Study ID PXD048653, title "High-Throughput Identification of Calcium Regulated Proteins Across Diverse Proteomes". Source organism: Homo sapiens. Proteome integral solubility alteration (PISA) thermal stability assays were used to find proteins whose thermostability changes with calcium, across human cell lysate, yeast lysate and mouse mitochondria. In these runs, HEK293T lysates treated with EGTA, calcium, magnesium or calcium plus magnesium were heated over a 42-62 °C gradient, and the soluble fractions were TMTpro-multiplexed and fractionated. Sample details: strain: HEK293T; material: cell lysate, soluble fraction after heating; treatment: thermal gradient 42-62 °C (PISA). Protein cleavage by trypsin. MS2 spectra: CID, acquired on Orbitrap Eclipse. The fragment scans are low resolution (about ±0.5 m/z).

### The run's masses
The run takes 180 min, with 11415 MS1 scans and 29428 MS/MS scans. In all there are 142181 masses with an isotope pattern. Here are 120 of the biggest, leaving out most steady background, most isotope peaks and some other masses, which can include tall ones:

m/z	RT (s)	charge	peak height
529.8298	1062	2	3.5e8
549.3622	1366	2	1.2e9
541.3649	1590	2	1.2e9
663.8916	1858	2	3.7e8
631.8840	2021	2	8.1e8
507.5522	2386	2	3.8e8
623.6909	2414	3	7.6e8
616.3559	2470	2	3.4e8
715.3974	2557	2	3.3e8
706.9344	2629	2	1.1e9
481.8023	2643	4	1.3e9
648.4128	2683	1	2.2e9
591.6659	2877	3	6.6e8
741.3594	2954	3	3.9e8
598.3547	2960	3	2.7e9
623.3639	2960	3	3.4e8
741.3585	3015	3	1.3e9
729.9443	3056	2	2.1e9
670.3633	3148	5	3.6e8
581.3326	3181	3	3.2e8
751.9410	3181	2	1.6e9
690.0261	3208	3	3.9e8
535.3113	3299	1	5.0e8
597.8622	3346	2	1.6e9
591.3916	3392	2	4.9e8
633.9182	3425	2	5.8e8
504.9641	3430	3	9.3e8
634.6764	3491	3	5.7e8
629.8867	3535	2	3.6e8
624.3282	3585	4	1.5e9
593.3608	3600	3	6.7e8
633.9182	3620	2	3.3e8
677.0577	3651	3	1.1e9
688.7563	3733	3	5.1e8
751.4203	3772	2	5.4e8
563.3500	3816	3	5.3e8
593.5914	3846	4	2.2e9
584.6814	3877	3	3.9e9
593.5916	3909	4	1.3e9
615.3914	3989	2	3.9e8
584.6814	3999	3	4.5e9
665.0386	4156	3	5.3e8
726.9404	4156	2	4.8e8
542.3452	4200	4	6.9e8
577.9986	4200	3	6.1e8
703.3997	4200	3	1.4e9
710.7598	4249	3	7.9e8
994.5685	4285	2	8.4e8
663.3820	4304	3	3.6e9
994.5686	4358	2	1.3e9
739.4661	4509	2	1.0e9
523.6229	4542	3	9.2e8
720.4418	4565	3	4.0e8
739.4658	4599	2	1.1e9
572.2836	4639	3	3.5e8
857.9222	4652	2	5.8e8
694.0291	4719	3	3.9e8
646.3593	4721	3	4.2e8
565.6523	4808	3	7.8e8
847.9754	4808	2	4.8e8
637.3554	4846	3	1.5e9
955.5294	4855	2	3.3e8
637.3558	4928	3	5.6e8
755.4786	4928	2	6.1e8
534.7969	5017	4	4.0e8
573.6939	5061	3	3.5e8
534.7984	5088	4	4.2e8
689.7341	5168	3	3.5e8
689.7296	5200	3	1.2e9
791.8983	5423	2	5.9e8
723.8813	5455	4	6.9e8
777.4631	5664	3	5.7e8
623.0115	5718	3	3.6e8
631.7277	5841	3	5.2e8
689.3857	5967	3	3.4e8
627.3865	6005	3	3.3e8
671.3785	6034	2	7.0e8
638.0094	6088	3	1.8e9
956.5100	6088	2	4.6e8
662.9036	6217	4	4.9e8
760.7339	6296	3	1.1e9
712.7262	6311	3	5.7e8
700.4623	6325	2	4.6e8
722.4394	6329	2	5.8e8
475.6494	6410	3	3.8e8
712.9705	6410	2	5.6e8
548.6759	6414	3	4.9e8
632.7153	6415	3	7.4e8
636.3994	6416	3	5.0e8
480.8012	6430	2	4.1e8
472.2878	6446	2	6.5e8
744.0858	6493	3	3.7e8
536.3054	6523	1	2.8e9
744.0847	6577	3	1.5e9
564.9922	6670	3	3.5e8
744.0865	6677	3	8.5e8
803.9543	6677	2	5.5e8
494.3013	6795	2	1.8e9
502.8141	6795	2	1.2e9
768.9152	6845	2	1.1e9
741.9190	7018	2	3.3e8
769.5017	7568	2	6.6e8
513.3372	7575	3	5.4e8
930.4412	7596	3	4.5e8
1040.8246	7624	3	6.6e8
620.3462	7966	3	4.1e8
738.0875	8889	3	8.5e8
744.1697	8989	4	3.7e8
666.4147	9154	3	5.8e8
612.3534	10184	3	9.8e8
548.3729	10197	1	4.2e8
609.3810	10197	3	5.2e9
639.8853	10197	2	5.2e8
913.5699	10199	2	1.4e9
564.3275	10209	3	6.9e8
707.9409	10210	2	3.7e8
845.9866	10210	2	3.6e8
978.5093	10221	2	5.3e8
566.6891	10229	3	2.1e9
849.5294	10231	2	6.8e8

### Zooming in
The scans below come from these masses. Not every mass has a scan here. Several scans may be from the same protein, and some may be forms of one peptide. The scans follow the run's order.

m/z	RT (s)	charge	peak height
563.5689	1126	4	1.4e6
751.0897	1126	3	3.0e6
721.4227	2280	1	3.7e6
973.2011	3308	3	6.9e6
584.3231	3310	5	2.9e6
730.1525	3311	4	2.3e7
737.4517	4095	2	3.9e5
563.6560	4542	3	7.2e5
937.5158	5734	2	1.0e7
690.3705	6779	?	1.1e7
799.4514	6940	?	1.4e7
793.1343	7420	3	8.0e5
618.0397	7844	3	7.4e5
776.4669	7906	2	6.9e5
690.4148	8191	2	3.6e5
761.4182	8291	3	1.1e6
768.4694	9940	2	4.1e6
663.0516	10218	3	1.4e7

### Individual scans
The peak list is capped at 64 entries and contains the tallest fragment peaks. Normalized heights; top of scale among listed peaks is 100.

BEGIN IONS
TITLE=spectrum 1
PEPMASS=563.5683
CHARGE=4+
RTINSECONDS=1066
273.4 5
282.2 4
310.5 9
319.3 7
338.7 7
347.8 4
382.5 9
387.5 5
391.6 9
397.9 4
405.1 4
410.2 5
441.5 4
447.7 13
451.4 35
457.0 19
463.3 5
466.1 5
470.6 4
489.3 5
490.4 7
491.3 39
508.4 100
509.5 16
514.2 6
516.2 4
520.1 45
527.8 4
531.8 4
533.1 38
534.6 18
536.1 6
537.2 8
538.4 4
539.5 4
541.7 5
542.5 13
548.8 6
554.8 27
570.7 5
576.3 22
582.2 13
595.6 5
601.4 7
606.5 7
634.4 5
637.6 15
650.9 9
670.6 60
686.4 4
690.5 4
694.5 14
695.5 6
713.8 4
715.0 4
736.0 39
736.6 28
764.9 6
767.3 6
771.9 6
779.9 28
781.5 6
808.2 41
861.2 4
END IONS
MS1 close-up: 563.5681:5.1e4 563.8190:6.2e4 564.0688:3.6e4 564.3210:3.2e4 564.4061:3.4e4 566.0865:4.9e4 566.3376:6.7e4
Peak annotations:
- 391.6: y(5)++
- 451.4: y(1)+
- 457.0: y(6)++
- 508.4: y(2)+
- 509.5: y(2)+ 13C
- 534.6: b(4)++
- 637.6: y(3)+
- 670.6: b(7)++
- 694.5: y(4)+
- 695.5: y(4)+ 13C
- 736.0: b(8)++
- 779.9: b(9)++
- 781.5: y(5)+
- 808.2: b(10)++
Possible peptides:
1. [TMTpro]-K[TMTpro]TTQSGQMSGEGK[TMTpro] (99%)
Protein: Cleavage and polyadenylation specificity factor subunit 6 (CPSF6, Q16630)

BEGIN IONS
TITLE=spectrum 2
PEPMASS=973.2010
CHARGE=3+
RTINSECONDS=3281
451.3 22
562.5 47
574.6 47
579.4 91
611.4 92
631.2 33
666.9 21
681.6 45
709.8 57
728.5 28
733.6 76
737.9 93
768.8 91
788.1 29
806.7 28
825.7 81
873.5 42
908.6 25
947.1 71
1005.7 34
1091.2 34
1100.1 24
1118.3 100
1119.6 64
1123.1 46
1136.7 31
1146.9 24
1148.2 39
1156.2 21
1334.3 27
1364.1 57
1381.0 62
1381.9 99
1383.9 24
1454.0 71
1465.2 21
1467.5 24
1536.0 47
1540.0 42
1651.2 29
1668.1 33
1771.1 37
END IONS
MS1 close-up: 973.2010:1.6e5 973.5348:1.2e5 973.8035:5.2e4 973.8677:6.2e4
Peak annotations:
- 451.3: y(1)+
- 574.6: b(5)++
- 579.4: y(2)+
- 666.9: y(3)+
- 709.8: a(1)+
- 737.9: b(1)+
- 768.8: b(9)++
- 806.7: b(2)-H2O+
- 825.7: b(10)++
- 908.6: y(5)+
- 1005.7: b(13)++
- 1091.2: y(17)++
- 1148.2: b(5)+
- 1364.1: b(7)+
- 1454.0: y(10)+
- 1465.2: b(8)+
- 1771.1: y(13)+
Possible peptides:
1. [TMTpro]-K[TMTpro]SPLIESTANMDNNQSQK[TMTpro] (99%)
Protein: Protein phosphatase 1 regulatory subunit 12A (PPP1R12A, O14974)

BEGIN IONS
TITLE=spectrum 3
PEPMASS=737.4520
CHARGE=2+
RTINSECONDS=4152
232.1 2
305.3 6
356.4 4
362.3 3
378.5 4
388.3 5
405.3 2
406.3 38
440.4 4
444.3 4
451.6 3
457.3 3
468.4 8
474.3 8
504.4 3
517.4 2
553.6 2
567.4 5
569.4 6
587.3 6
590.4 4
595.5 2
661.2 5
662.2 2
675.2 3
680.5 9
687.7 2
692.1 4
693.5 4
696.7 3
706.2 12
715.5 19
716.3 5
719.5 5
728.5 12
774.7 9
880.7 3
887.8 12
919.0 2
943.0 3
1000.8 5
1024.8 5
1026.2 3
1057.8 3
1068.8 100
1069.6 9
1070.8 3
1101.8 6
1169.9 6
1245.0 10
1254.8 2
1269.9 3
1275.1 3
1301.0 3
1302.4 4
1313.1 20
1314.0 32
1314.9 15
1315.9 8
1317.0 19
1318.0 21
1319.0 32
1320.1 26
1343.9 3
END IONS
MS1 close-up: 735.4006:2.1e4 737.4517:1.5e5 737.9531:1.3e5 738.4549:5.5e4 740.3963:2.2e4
Peak annotations:
- 356.4: y(3)-NH3+
- 378.5: a(1)+
- 406.3: b(1)+
- 457.3: y(4)-NH3+
- 474.3: y(4)+
- 569.4: y(5)-H2O+
- 590.4: b(3)+
- 728.5: prec-H2O++
- 774.7: b(5)+
- 887.8: b(6)+
- 1000.8: b(7)+
- 1068.8: y(10)+
- 1069.6: y(10)+ 13C
- 1101.8: b(8)+
Possible peptides:
1. [TMTpro]-TPSALILTPTR (99%)
Protein: Probable ATP-dependent RNA helicase DDX59 (DDX59, Q5T1V6)

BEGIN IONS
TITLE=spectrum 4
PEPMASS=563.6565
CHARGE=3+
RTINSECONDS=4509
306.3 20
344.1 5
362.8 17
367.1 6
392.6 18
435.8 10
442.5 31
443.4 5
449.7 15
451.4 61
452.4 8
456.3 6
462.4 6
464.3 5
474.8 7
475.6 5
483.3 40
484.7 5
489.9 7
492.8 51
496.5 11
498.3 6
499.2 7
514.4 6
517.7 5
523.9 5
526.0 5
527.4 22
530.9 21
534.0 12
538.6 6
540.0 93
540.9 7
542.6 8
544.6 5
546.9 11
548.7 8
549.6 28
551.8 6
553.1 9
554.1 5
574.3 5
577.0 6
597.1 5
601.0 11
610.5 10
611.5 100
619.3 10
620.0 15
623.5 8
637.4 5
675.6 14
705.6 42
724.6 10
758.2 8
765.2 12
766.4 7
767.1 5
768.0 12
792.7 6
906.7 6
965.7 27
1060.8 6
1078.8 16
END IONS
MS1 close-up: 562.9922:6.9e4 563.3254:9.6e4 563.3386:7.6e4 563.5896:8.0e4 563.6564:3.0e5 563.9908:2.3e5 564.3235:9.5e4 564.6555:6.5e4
Peak annotations:
- 306.3: y(2)++
- 451.4: y(1)+
- 452.4: y(1)+ 13C
- 483.3: b(6)++
- 492.8: y(5)++
- 540.0: b(7)++
- 611.5: y(2)+
- 620.0: b(8)++
- 705.6: b(4)+
- 724.6: y(3)+
- 965.7: b(6)+
- 1078.8: b(7)+
Possible peptides:
1. [TMTpro]-LEGTPYLC[Carbamidomethyl]K[TMTpro] (95%)
Protein: Disco-interacting protein 2 homolog A (DIP2A, Q14689)

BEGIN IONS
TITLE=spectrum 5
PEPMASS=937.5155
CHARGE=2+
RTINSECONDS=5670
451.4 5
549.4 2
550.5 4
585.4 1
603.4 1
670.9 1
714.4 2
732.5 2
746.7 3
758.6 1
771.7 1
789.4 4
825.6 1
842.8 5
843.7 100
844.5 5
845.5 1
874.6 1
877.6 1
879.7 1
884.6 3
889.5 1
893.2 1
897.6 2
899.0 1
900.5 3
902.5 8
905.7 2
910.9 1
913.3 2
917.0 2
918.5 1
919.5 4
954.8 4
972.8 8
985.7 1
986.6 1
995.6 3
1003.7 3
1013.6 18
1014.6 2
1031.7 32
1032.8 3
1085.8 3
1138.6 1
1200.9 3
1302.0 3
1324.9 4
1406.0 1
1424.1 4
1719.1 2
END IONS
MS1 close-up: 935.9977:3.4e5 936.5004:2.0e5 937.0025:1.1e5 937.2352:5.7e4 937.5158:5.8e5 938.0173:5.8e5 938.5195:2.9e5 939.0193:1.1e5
Peak annotations:
- 451.4: y(1)+
- 550.5: y(2)+
- 746.7: y(4)+
- 789.4: b(7)+
- 843.7: y(5)+
- 844.5: y(13)++
- 884.6: b(8)-H2O+
- 902.5: b(8)+
- 954.8: y(6)-H2O+
- 972.8: y(6)+
- 1003.7: a(9)+
- 1013.6: b(9)-H2O+
- 1014.6: b(9)-H2O+ 13C
- 1031.7: b(9)+
- 1032.8: b(9)+ 13C
- 1085.8: y(7)+
- 1200.9: y(8)+
- 1302.0: y(9)+
- 1324.9: b(12)+
- 1424.1: b(13)+
Possible peptides:
1. WIGSETDLEPPVVK[TMTpro] (99%)
Protein: Protein phosphatase 1 regulatory subunit 12A (PPP1R12A, O14974)

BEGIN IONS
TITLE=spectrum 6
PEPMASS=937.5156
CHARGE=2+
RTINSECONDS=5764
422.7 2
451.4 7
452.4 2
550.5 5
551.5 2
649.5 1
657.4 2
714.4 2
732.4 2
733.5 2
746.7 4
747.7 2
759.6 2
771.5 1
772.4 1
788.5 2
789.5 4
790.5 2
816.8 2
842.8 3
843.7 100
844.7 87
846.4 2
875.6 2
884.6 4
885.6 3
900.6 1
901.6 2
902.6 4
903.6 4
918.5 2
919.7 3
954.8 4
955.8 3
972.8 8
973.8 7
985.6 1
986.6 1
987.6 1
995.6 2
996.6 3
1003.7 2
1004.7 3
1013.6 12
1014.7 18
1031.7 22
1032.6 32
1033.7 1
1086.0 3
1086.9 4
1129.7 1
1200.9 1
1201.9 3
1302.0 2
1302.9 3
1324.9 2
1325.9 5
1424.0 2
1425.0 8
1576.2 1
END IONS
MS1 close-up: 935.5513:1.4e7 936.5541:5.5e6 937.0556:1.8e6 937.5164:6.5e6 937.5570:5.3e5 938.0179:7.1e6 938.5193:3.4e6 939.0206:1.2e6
The same precursor as scan 5, but 2 min later. Shared peaks include that scan's b(9)+, y(1)+, y(2)+, y(4)+, y(5)+, y(6)+, y(7)+ and y(9)+.
Peak annotations:
- 451.4: y(1)+
- 452.4: y(1)+ 13C
- 550.5: y(2)+
- 551.5: y(2)+ 13C
- 746.7: y(4)+
- 747.7: y(4)+ 13C
- 789.5: b(7)+
- 790.5: b(7)+ 13C
- 843.7: y(5)+
- 884.6: b(8)-H2O+
- 902.6: b(8)+
- 954.8: y(6)-H2O+
- 972.8: y(6)+
- 1013.6: b(9)-H2O+
- 1014.7: b(9)-NH3+
- 1031.7: b(9)+
- 1086.0: y(7)+
- 1302.0: y(9)+
Possible peptides:
1. WIGSETDLEPPVVK[TMTpro] (99%)
Protein: Protein phosphatase 1 regulatory subunit 12A (PPP1R12A, O14974)

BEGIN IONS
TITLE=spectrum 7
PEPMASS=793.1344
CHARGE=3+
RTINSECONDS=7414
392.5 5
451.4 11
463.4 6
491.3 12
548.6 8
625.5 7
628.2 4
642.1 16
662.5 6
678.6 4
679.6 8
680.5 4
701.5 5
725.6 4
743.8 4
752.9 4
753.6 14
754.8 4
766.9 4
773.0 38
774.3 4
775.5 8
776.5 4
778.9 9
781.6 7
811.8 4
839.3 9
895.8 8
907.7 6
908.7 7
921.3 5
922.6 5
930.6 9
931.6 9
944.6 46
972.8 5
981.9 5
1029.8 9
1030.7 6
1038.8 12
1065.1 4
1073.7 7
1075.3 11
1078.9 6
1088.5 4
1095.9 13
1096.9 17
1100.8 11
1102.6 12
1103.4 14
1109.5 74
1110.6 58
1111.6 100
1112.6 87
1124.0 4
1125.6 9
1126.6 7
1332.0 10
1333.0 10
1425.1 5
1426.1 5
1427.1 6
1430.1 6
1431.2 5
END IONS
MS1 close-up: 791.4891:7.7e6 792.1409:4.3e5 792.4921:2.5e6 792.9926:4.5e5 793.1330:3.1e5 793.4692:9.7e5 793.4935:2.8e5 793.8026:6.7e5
Peak annotations:
- 451.4: y(8)++
- 463.4: a(2)+
- 491.3: b(2)+
- 548.6: y(10)++
- 642.1: b(10)++
- 839.3: y(16)++ or b(14)++
- 930.6: b(7)+
- 1029.8: b(8)+
- 1030.7: b(8)+ 13C
- 1095.9: y(10)+
- 1102.6: b(19)++
Possible peptides:
1. [TMTpro]-GEPLTAGVPRPPSLLATLQR (98%)
Protein: Disco-interacting protein 2 homolog A (DIP2A, Q14689)

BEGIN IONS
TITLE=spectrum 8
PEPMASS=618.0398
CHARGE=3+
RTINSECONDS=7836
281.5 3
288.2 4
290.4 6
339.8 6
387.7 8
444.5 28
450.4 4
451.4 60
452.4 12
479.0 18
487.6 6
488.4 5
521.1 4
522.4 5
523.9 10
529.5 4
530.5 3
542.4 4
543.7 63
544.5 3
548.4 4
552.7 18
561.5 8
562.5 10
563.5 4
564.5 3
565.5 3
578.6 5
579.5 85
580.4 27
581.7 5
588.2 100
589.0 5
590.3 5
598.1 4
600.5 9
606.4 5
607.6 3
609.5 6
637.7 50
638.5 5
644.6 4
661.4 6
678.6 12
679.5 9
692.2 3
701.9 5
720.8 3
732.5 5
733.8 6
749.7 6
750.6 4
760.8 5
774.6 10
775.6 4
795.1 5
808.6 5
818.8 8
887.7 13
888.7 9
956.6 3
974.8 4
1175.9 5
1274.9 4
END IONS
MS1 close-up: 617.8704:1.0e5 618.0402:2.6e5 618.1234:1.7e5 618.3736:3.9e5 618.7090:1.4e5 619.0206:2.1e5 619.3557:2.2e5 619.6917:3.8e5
Peak annotations:
- 290.4: y(2)++
- 339.8: y(3)++
- 387.7: b(5)++
- 444.5: b(6)++
- 451.4: y(1)+
- 452.4: y(1)+ 13C
- 479.0: b(7)-H2O++
- 543.7: b(8)-H2O++
- 552.7: b(8)++
- 561.5: y(2)-H2O+
- 562.5: y(2)-NH3+
- 563.5: y(2)-NH3+ 13C
- 579.5: y(2)+
- 580.4: y(2)+ 13C
- 588.2: b(9)++
- 637.7: b(10)++
- 678.6: y(3)+
- 732.5: y(4)-NH3+
- 749.7: y(4)+
- 774.6: b(5)+
- 775.6: b(5)+ 13C
- 887.7: b(6)+
- 888.7: b(6)+ 13C
Possible peptides:
1. [TMTpro]-LGADLLSEAVQK[TMTpro] (99%)
Protein: Probable ATP-dependent RNA helicase DDX59 (DDX59, Q5T1V6)

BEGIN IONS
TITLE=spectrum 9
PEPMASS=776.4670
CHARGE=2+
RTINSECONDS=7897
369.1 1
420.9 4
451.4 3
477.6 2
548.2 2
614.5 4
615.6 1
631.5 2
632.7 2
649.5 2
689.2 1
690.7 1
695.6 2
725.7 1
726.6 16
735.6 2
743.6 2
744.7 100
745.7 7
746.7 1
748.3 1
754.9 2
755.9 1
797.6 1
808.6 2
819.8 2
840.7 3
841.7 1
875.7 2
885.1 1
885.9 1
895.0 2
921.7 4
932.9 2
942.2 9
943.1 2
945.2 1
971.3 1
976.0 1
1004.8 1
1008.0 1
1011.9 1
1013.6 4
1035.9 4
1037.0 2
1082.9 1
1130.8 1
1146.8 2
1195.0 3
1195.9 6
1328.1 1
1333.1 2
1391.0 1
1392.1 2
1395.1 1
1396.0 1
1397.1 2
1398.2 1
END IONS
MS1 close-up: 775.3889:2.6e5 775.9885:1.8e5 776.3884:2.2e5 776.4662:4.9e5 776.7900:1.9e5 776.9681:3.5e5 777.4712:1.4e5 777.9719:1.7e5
Peak annotations:
- 614.5: y(5)-NH3+
- 615.6: y(5)-NH3+ 13C
- 726.6: y(6)-H2O+
- 744.7: y(6)+
- 745.7: y(6)+ 13C
- 840.7: y(7)-NH3+
- 841.7: y(7)-NH3+ 13C
- 921.7: b(6)+
Possible peptides:
1. [TMTpro]-TAAFLLPVIM[Oxidation]R (95%)
Protein: Probable ATP-dependent RNA helicase DDX59 (DDX59, Q5T1V6)

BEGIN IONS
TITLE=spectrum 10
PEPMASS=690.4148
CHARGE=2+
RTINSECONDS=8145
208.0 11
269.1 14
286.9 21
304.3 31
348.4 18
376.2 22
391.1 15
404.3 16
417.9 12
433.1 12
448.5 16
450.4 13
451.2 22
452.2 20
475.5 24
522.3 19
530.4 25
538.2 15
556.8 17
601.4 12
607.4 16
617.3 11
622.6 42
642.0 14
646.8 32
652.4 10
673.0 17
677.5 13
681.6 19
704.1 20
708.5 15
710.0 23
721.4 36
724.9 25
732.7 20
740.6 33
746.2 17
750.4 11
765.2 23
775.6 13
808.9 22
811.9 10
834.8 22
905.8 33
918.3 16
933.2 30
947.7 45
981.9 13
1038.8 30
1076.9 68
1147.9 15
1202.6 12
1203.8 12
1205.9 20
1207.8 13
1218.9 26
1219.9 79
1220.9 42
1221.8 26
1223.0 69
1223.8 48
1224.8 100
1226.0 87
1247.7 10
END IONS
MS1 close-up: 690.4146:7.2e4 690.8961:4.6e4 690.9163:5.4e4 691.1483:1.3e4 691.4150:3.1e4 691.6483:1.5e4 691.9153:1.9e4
Peak annotations:
- 304.3: y(2)+
- 348.4: a(1)+
- 475.5: b(2)+
- 622.6: b(3)+
- 681.6: prec-H2O++
- 834.8: b(5)+
- 905.8: y(7)+
- 947.7: b(6)+
- 1076.9: b(7)+
- 1205.9: b(8)+
Possible peptides:
1. [TMTpro]-AVFVLLEER (99%)
Protein: Transcription factor E3 (TFE3, P19532)

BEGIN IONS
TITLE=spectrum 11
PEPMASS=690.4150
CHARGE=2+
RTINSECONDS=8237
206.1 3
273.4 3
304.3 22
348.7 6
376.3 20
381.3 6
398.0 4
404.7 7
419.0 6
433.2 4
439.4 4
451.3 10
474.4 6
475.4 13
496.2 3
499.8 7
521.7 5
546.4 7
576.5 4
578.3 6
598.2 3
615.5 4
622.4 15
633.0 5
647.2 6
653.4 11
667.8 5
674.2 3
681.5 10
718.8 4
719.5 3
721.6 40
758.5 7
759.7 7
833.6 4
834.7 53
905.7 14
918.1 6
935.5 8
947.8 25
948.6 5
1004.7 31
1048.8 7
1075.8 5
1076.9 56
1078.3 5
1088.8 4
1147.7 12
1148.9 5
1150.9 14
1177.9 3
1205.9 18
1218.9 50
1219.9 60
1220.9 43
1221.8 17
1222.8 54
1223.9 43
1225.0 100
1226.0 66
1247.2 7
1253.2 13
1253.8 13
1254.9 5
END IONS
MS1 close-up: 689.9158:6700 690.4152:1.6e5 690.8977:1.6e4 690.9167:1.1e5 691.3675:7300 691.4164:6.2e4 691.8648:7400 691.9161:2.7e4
Same precursor as scan 10, but 2 min later. Shared peaks include that scan's b(2)+, b(3)+, b(5)+, b(6)+, b(7)+, b(8)+, y(2)+ and y(7)+.
Peak annotations:
- 304.3: y(2)+
- 376.3: b(1)+
- 433.2: y(3)+
- 475.4: b(2)+
- 546.4: y(4)+
- 622.4: b(3)+
- 681.5: prec-H2O++
- 721.6: b(4)+
- 758.5: y(6)+
- 834.7: b(5)+
- 905.7: y(7)+
- 947.8: b(6)+
- 1004.7: y(8)+
- 1048.8: a(7)+
- 1076.9: b(7)+
- 1177.9: a(8)+
- 1205.9: b(8)+
Possible peptides:
1. [TMTpro]-AVFVLLEER (99%)
Protein: Transcription factor E3 (TFE3, P19532)

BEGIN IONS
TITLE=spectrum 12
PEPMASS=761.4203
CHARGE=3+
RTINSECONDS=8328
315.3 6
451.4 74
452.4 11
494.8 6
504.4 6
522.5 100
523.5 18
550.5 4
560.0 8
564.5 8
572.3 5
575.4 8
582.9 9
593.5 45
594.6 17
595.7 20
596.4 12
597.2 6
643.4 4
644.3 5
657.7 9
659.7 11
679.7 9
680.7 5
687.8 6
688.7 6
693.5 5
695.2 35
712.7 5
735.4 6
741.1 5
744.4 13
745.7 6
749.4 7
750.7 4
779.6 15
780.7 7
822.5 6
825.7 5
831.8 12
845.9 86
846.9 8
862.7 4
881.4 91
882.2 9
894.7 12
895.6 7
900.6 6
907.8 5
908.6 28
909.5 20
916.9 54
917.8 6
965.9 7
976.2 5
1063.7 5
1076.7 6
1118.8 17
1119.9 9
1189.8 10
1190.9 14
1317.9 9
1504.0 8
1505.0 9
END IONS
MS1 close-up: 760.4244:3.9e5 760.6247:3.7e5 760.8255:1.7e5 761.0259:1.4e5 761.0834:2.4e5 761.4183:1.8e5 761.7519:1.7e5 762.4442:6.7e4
Peak annotations:
- 451.4: y(1)+
- 452.4: y(1)+ 13C
- 522.5: y(2)+
- 523.5: y(2)+ 13C
- 560.0: b(7)++
- 575.4: y(3)-H2O+
- 582.9: y(8)++
- 593.5: y(3)+
- 594.6: y(3)+ 13C
- 595.7: b(8)++
- 659.7: b(9)++
- 679.7: b(3)+
- 680.7: b(3)+ 13C
- 695.2: b(10)++
- 745.7: y(11)++
- 779.6: y(4)+
- 780.7: y(4)+ 13C
- 845.9: b(12)++
- 881.4: b(13)++
- 894.7: y(5)+
- 895.6: y(5)+ 13C
- 907.8: b(14)-H2O++
- 908.6: b(5)+
- 909.5: b(5)+ 13C
- 916.9: b(14)++
- 965.9: y(6)+
- 1076.7: y(7)-NH3+
- 1118.8: b(7)+
- 1119.9: b(7)+ 13C
- 1189.8: b(8)+
- 1317.9: b(9)+
- 1504.0: b(11)+
- 1505.0: b(11)+ 13C
Possible peptides:
1. [TMTpro]-NFINN[Deamidated]PLAQADWAAK[TMTpro] (45%)
2. [TMTpro]-N[Deamidated]FINNPLAQADWAAK[TMTpro] (35%)
3. [TMTpro]-NFIN[Deamidated]NPLAQADWAAK[TMTpro] (20%)
The site of the modification is ambiguous.
Protein: Myosin-9 (MYH9, P35579)

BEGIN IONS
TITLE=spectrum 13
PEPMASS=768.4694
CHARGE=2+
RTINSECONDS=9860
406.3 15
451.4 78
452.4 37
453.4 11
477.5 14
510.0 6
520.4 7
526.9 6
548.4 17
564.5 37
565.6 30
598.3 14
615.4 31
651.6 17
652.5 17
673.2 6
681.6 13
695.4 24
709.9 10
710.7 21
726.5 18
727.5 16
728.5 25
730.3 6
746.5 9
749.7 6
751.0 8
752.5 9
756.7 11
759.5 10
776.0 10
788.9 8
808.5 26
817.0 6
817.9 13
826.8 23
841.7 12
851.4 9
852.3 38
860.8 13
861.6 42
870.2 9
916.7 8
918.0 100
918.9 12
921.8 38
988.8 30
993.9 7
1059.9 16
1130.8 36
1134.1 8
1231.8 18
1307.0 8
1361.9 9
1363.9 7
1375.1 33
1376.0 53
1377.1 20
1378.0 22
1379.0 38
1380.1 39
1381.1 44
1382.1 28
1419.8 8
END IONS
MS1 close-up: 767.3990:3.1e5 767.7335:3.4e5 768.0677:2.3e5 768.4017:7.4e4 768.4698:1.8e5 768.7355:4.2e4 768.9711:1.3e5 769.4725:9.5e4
Peak annotations:
- 406.3: b(1)+
- 477.5: b(2)+
- 520.4: a(3)+
- 548.4: b(3)+
- 615.4: y(5)+
- 695.4: b(4)+
- 728.5: y(6)+
- 759.5: prec-H2O++
- 808.5: b(5)+
- 841.7: y(7)+
- 921.8: b(6)+
- 988.8: y(8)+
- 1130.8: y(10)+
- 1361.9: b(10)+
Possible peptides:
1. [TMTpro]-TAAFLLPVIMR (99%)
Protein: Probable ATP-dependent RNA helicase DDX59 (DDX59, Q5T1V6)

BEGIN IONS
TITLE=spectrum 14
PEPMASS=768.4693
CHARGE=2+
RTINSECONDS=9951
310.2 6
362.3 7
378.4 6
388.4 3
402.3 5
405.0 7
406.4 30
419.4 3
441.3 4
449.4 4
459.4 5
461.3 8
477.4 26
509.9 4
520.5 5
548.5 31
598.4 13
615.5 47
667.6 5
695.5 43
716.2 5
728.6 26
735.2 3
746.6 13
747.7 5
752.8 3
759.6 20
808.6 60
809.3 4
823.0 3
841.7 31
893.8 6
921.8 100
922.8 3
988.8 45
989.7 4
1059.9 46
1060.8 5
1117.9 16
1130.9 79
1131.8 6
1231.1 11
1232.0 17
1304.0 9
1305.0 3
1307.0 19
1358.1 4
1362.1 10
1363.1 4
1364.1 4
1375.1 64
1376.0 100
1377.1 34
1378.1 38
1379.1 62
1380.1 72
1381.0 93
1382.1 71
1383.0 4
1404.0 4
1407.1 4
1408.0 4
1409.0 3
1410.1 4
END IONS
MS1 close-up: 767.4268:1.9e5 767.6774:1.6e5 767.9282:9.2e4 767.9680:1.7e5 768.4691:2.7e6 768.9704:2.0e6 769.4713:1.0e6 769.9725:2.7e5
The same precursor as scan 13, but 2 min later. Recurring here: that scan's b(5)+, b(6)+, b(10)+, y(5)+, y(6)+, y(7)+, y(8)+ and y(10)+.
Peak annotations:
- 378.4: a(1)+
- 406.4: b(1)+
- 419.4: y(3)+
- 449.4: a(2)+
- 459.4: b(2)-H2O+
- 477.4: b(2)+
- 520.5: a(3)+
- 548.5: b(3)+
- 598.4: y(5)-NH3+
- 615.5: y(5)+
- 667.6: a(4)+
- 695.5: b(4)+
- 728.6: y(6)+
- 759.6: prec-H2O++
- 808.6: b(5)+
- 841.7: y(7)+
- 893.8: a(6)+
- 921.8: b(6)+
- 922.8: b(6)+ 13C
- 988.8: y(8)+
- 989.7: y(8)+ 13C
- 1059.9: y(9)+
- 1060.8: y(9)+ 13C
- 1117.9: b(8)+
- 1130.9: y(10)+
- 1131.8: y(10)+ 13C
- 1231.1: b(9)+
- 1362.1: b(10)+
- 1363.1: b(10)+ 13C
Possible peptides:
1. [TMTpro]-TAAFLLPVIMR (99%)
Protein: Probable ATP-dependent RNA helicase DDX59 (DDX59, Q5T1V6)

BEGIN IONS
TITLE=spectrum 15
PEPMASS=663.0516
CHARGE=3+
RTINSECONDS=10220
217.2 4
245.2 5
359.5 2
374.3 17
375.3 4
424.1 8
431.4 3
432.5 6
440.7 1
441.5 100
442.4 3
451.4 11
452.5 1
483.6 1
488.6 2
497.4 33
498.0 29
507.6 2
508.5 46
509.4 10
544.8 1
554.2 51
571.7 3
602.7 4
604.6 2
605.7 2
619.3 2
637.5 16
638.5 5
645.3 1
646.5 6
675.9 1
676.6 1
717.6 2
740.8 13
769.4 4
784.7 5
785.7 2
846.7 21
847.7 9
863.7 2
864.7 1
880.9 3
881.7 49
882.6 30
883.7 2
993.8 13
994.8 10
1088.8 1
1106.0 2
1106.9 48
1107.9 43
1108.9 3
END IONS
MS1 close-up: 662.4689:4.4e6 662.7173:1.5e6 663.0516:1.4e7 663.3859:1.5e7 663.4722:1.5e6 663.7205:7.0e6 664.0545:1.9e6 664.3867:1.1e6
Peak annotations:
- 441.5: y(5)++
- 451.4: y(1)+
- 452.5: y(1)+ 13C
- 497.4: b(6)++
- 498.0: y(6)++
- 508.5: y(2)+
- 509.4: y(2)+ 13C
- 554.2: b(7)++
- 571.7: y(7)++
- 602.7: b(8)++
- 637.5: y(3)+
- 638.5: y(3)+ 13C
- 717.6: b(4)+
- 740.8: b(10)++
- 784.7: y(4)+
- 785.7: y(4)+ 13C
- 846.7: b(5)+
- 847.7: b(5)+ 13C
- 863.7: y(5)-H2O+
- 864.7: y(5)-H2O+ 13C
- 881.7: y(5)+
- 882.6: y(5)+ 13C
- 993.8: b(6)+
- 1106.9: b(7)+
Possible peptides:
1. [TMTpro]-IDALEFLPFEGK[TMTpro] (99%)
Protein: tRNA (guanine(10)-N(2))-methyltransferase TRMT11 (TRMT11, Q7Z4G4)

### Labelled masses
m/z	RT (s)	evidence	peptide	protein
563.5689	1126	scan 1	[TMTpro]-K[TMTpro]TTQSGQMSGEGK[TMTpro]	CPSF6
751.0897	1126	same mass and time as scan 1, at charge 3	[TMTpro]-K[TMTpro]TTQSGQMSGEGK[TMTpro]	CPSF6
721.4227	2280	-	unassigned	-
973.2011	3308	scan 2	[TMTpro]-K[TMTpro]SPLIESTANMDNNQSQK[TMTpro]	PPP1R12A
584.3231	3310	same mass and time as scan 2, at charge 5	[TMTpro]-K[TMTpro]SPLIESTANMDNNQSQK[TMTpro]	PPP1R12A
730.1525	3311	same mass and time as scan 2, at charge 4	[TMTpro]-K[TMTpro]SPLIESTANMDNNQSQK[TMTpro]	PPP1R12A
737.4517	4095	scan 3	[TMTpro]-TPSALILTPTR	DDX59
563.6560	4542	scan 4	[TMTpro]-LEGTPYLC[Carbamidomethyl]K[TMTpro]	DIP2A
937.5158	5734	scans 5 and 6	WIGSETDLEPPVVK[TMTpro]	PPP1R12A
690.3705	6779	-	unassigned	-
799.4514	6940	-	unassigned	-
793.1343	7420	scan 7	[TMTpro]-GEPLTAGVPRPPSLLATLQR	DIP2A
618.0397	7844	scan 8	[TMTpro]-LGADLLSEAVQK[TMTpro]	DDX59
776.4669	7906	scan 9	[TMTpro]-TAAFLLPVIM[Oxidation]R	DDX59
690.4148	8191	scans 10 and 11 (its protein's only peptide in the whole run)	[TMTpro]-AVFVLLEER	TFE3 (rests on one peptide)
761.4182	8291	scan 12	[TMTpro]-NFINN[Deamidated]PLAQADWAAK[TMTpro] (site uncertain)	MYH9
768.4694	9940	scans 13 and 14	[TMTpro]-TAAFLLPVIMR	DDX59
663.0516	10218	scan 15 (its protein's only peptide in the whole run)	[TMTpro]-IDALEFLPFEGK[TMTpro]	TRMT11 (rests on one peptide)

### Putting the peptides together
- Scans 2, 5 and 6: 2 peptides of Protein phosphatase 1 regulatory subunit 12A (PPP1R12A, O14974). These scans cover residues 17-30 and 298-315 of its 1030 residues.
- Scans 3, 8, 9, 13 and 14: 3 peptides of Probable ATP-dependent RNA helicase DDX59 (DDX59, Q5T1V6). These scans cover residues 254-264, 271-281 and 455-466 of its 619 residues.
- Scans 4 and 7: 2 peptides of Disco-interacting protein 2 homolog A (DIP2A, Q14689). These scans cover residues 322-341 and 733-741 of its 1571 residues.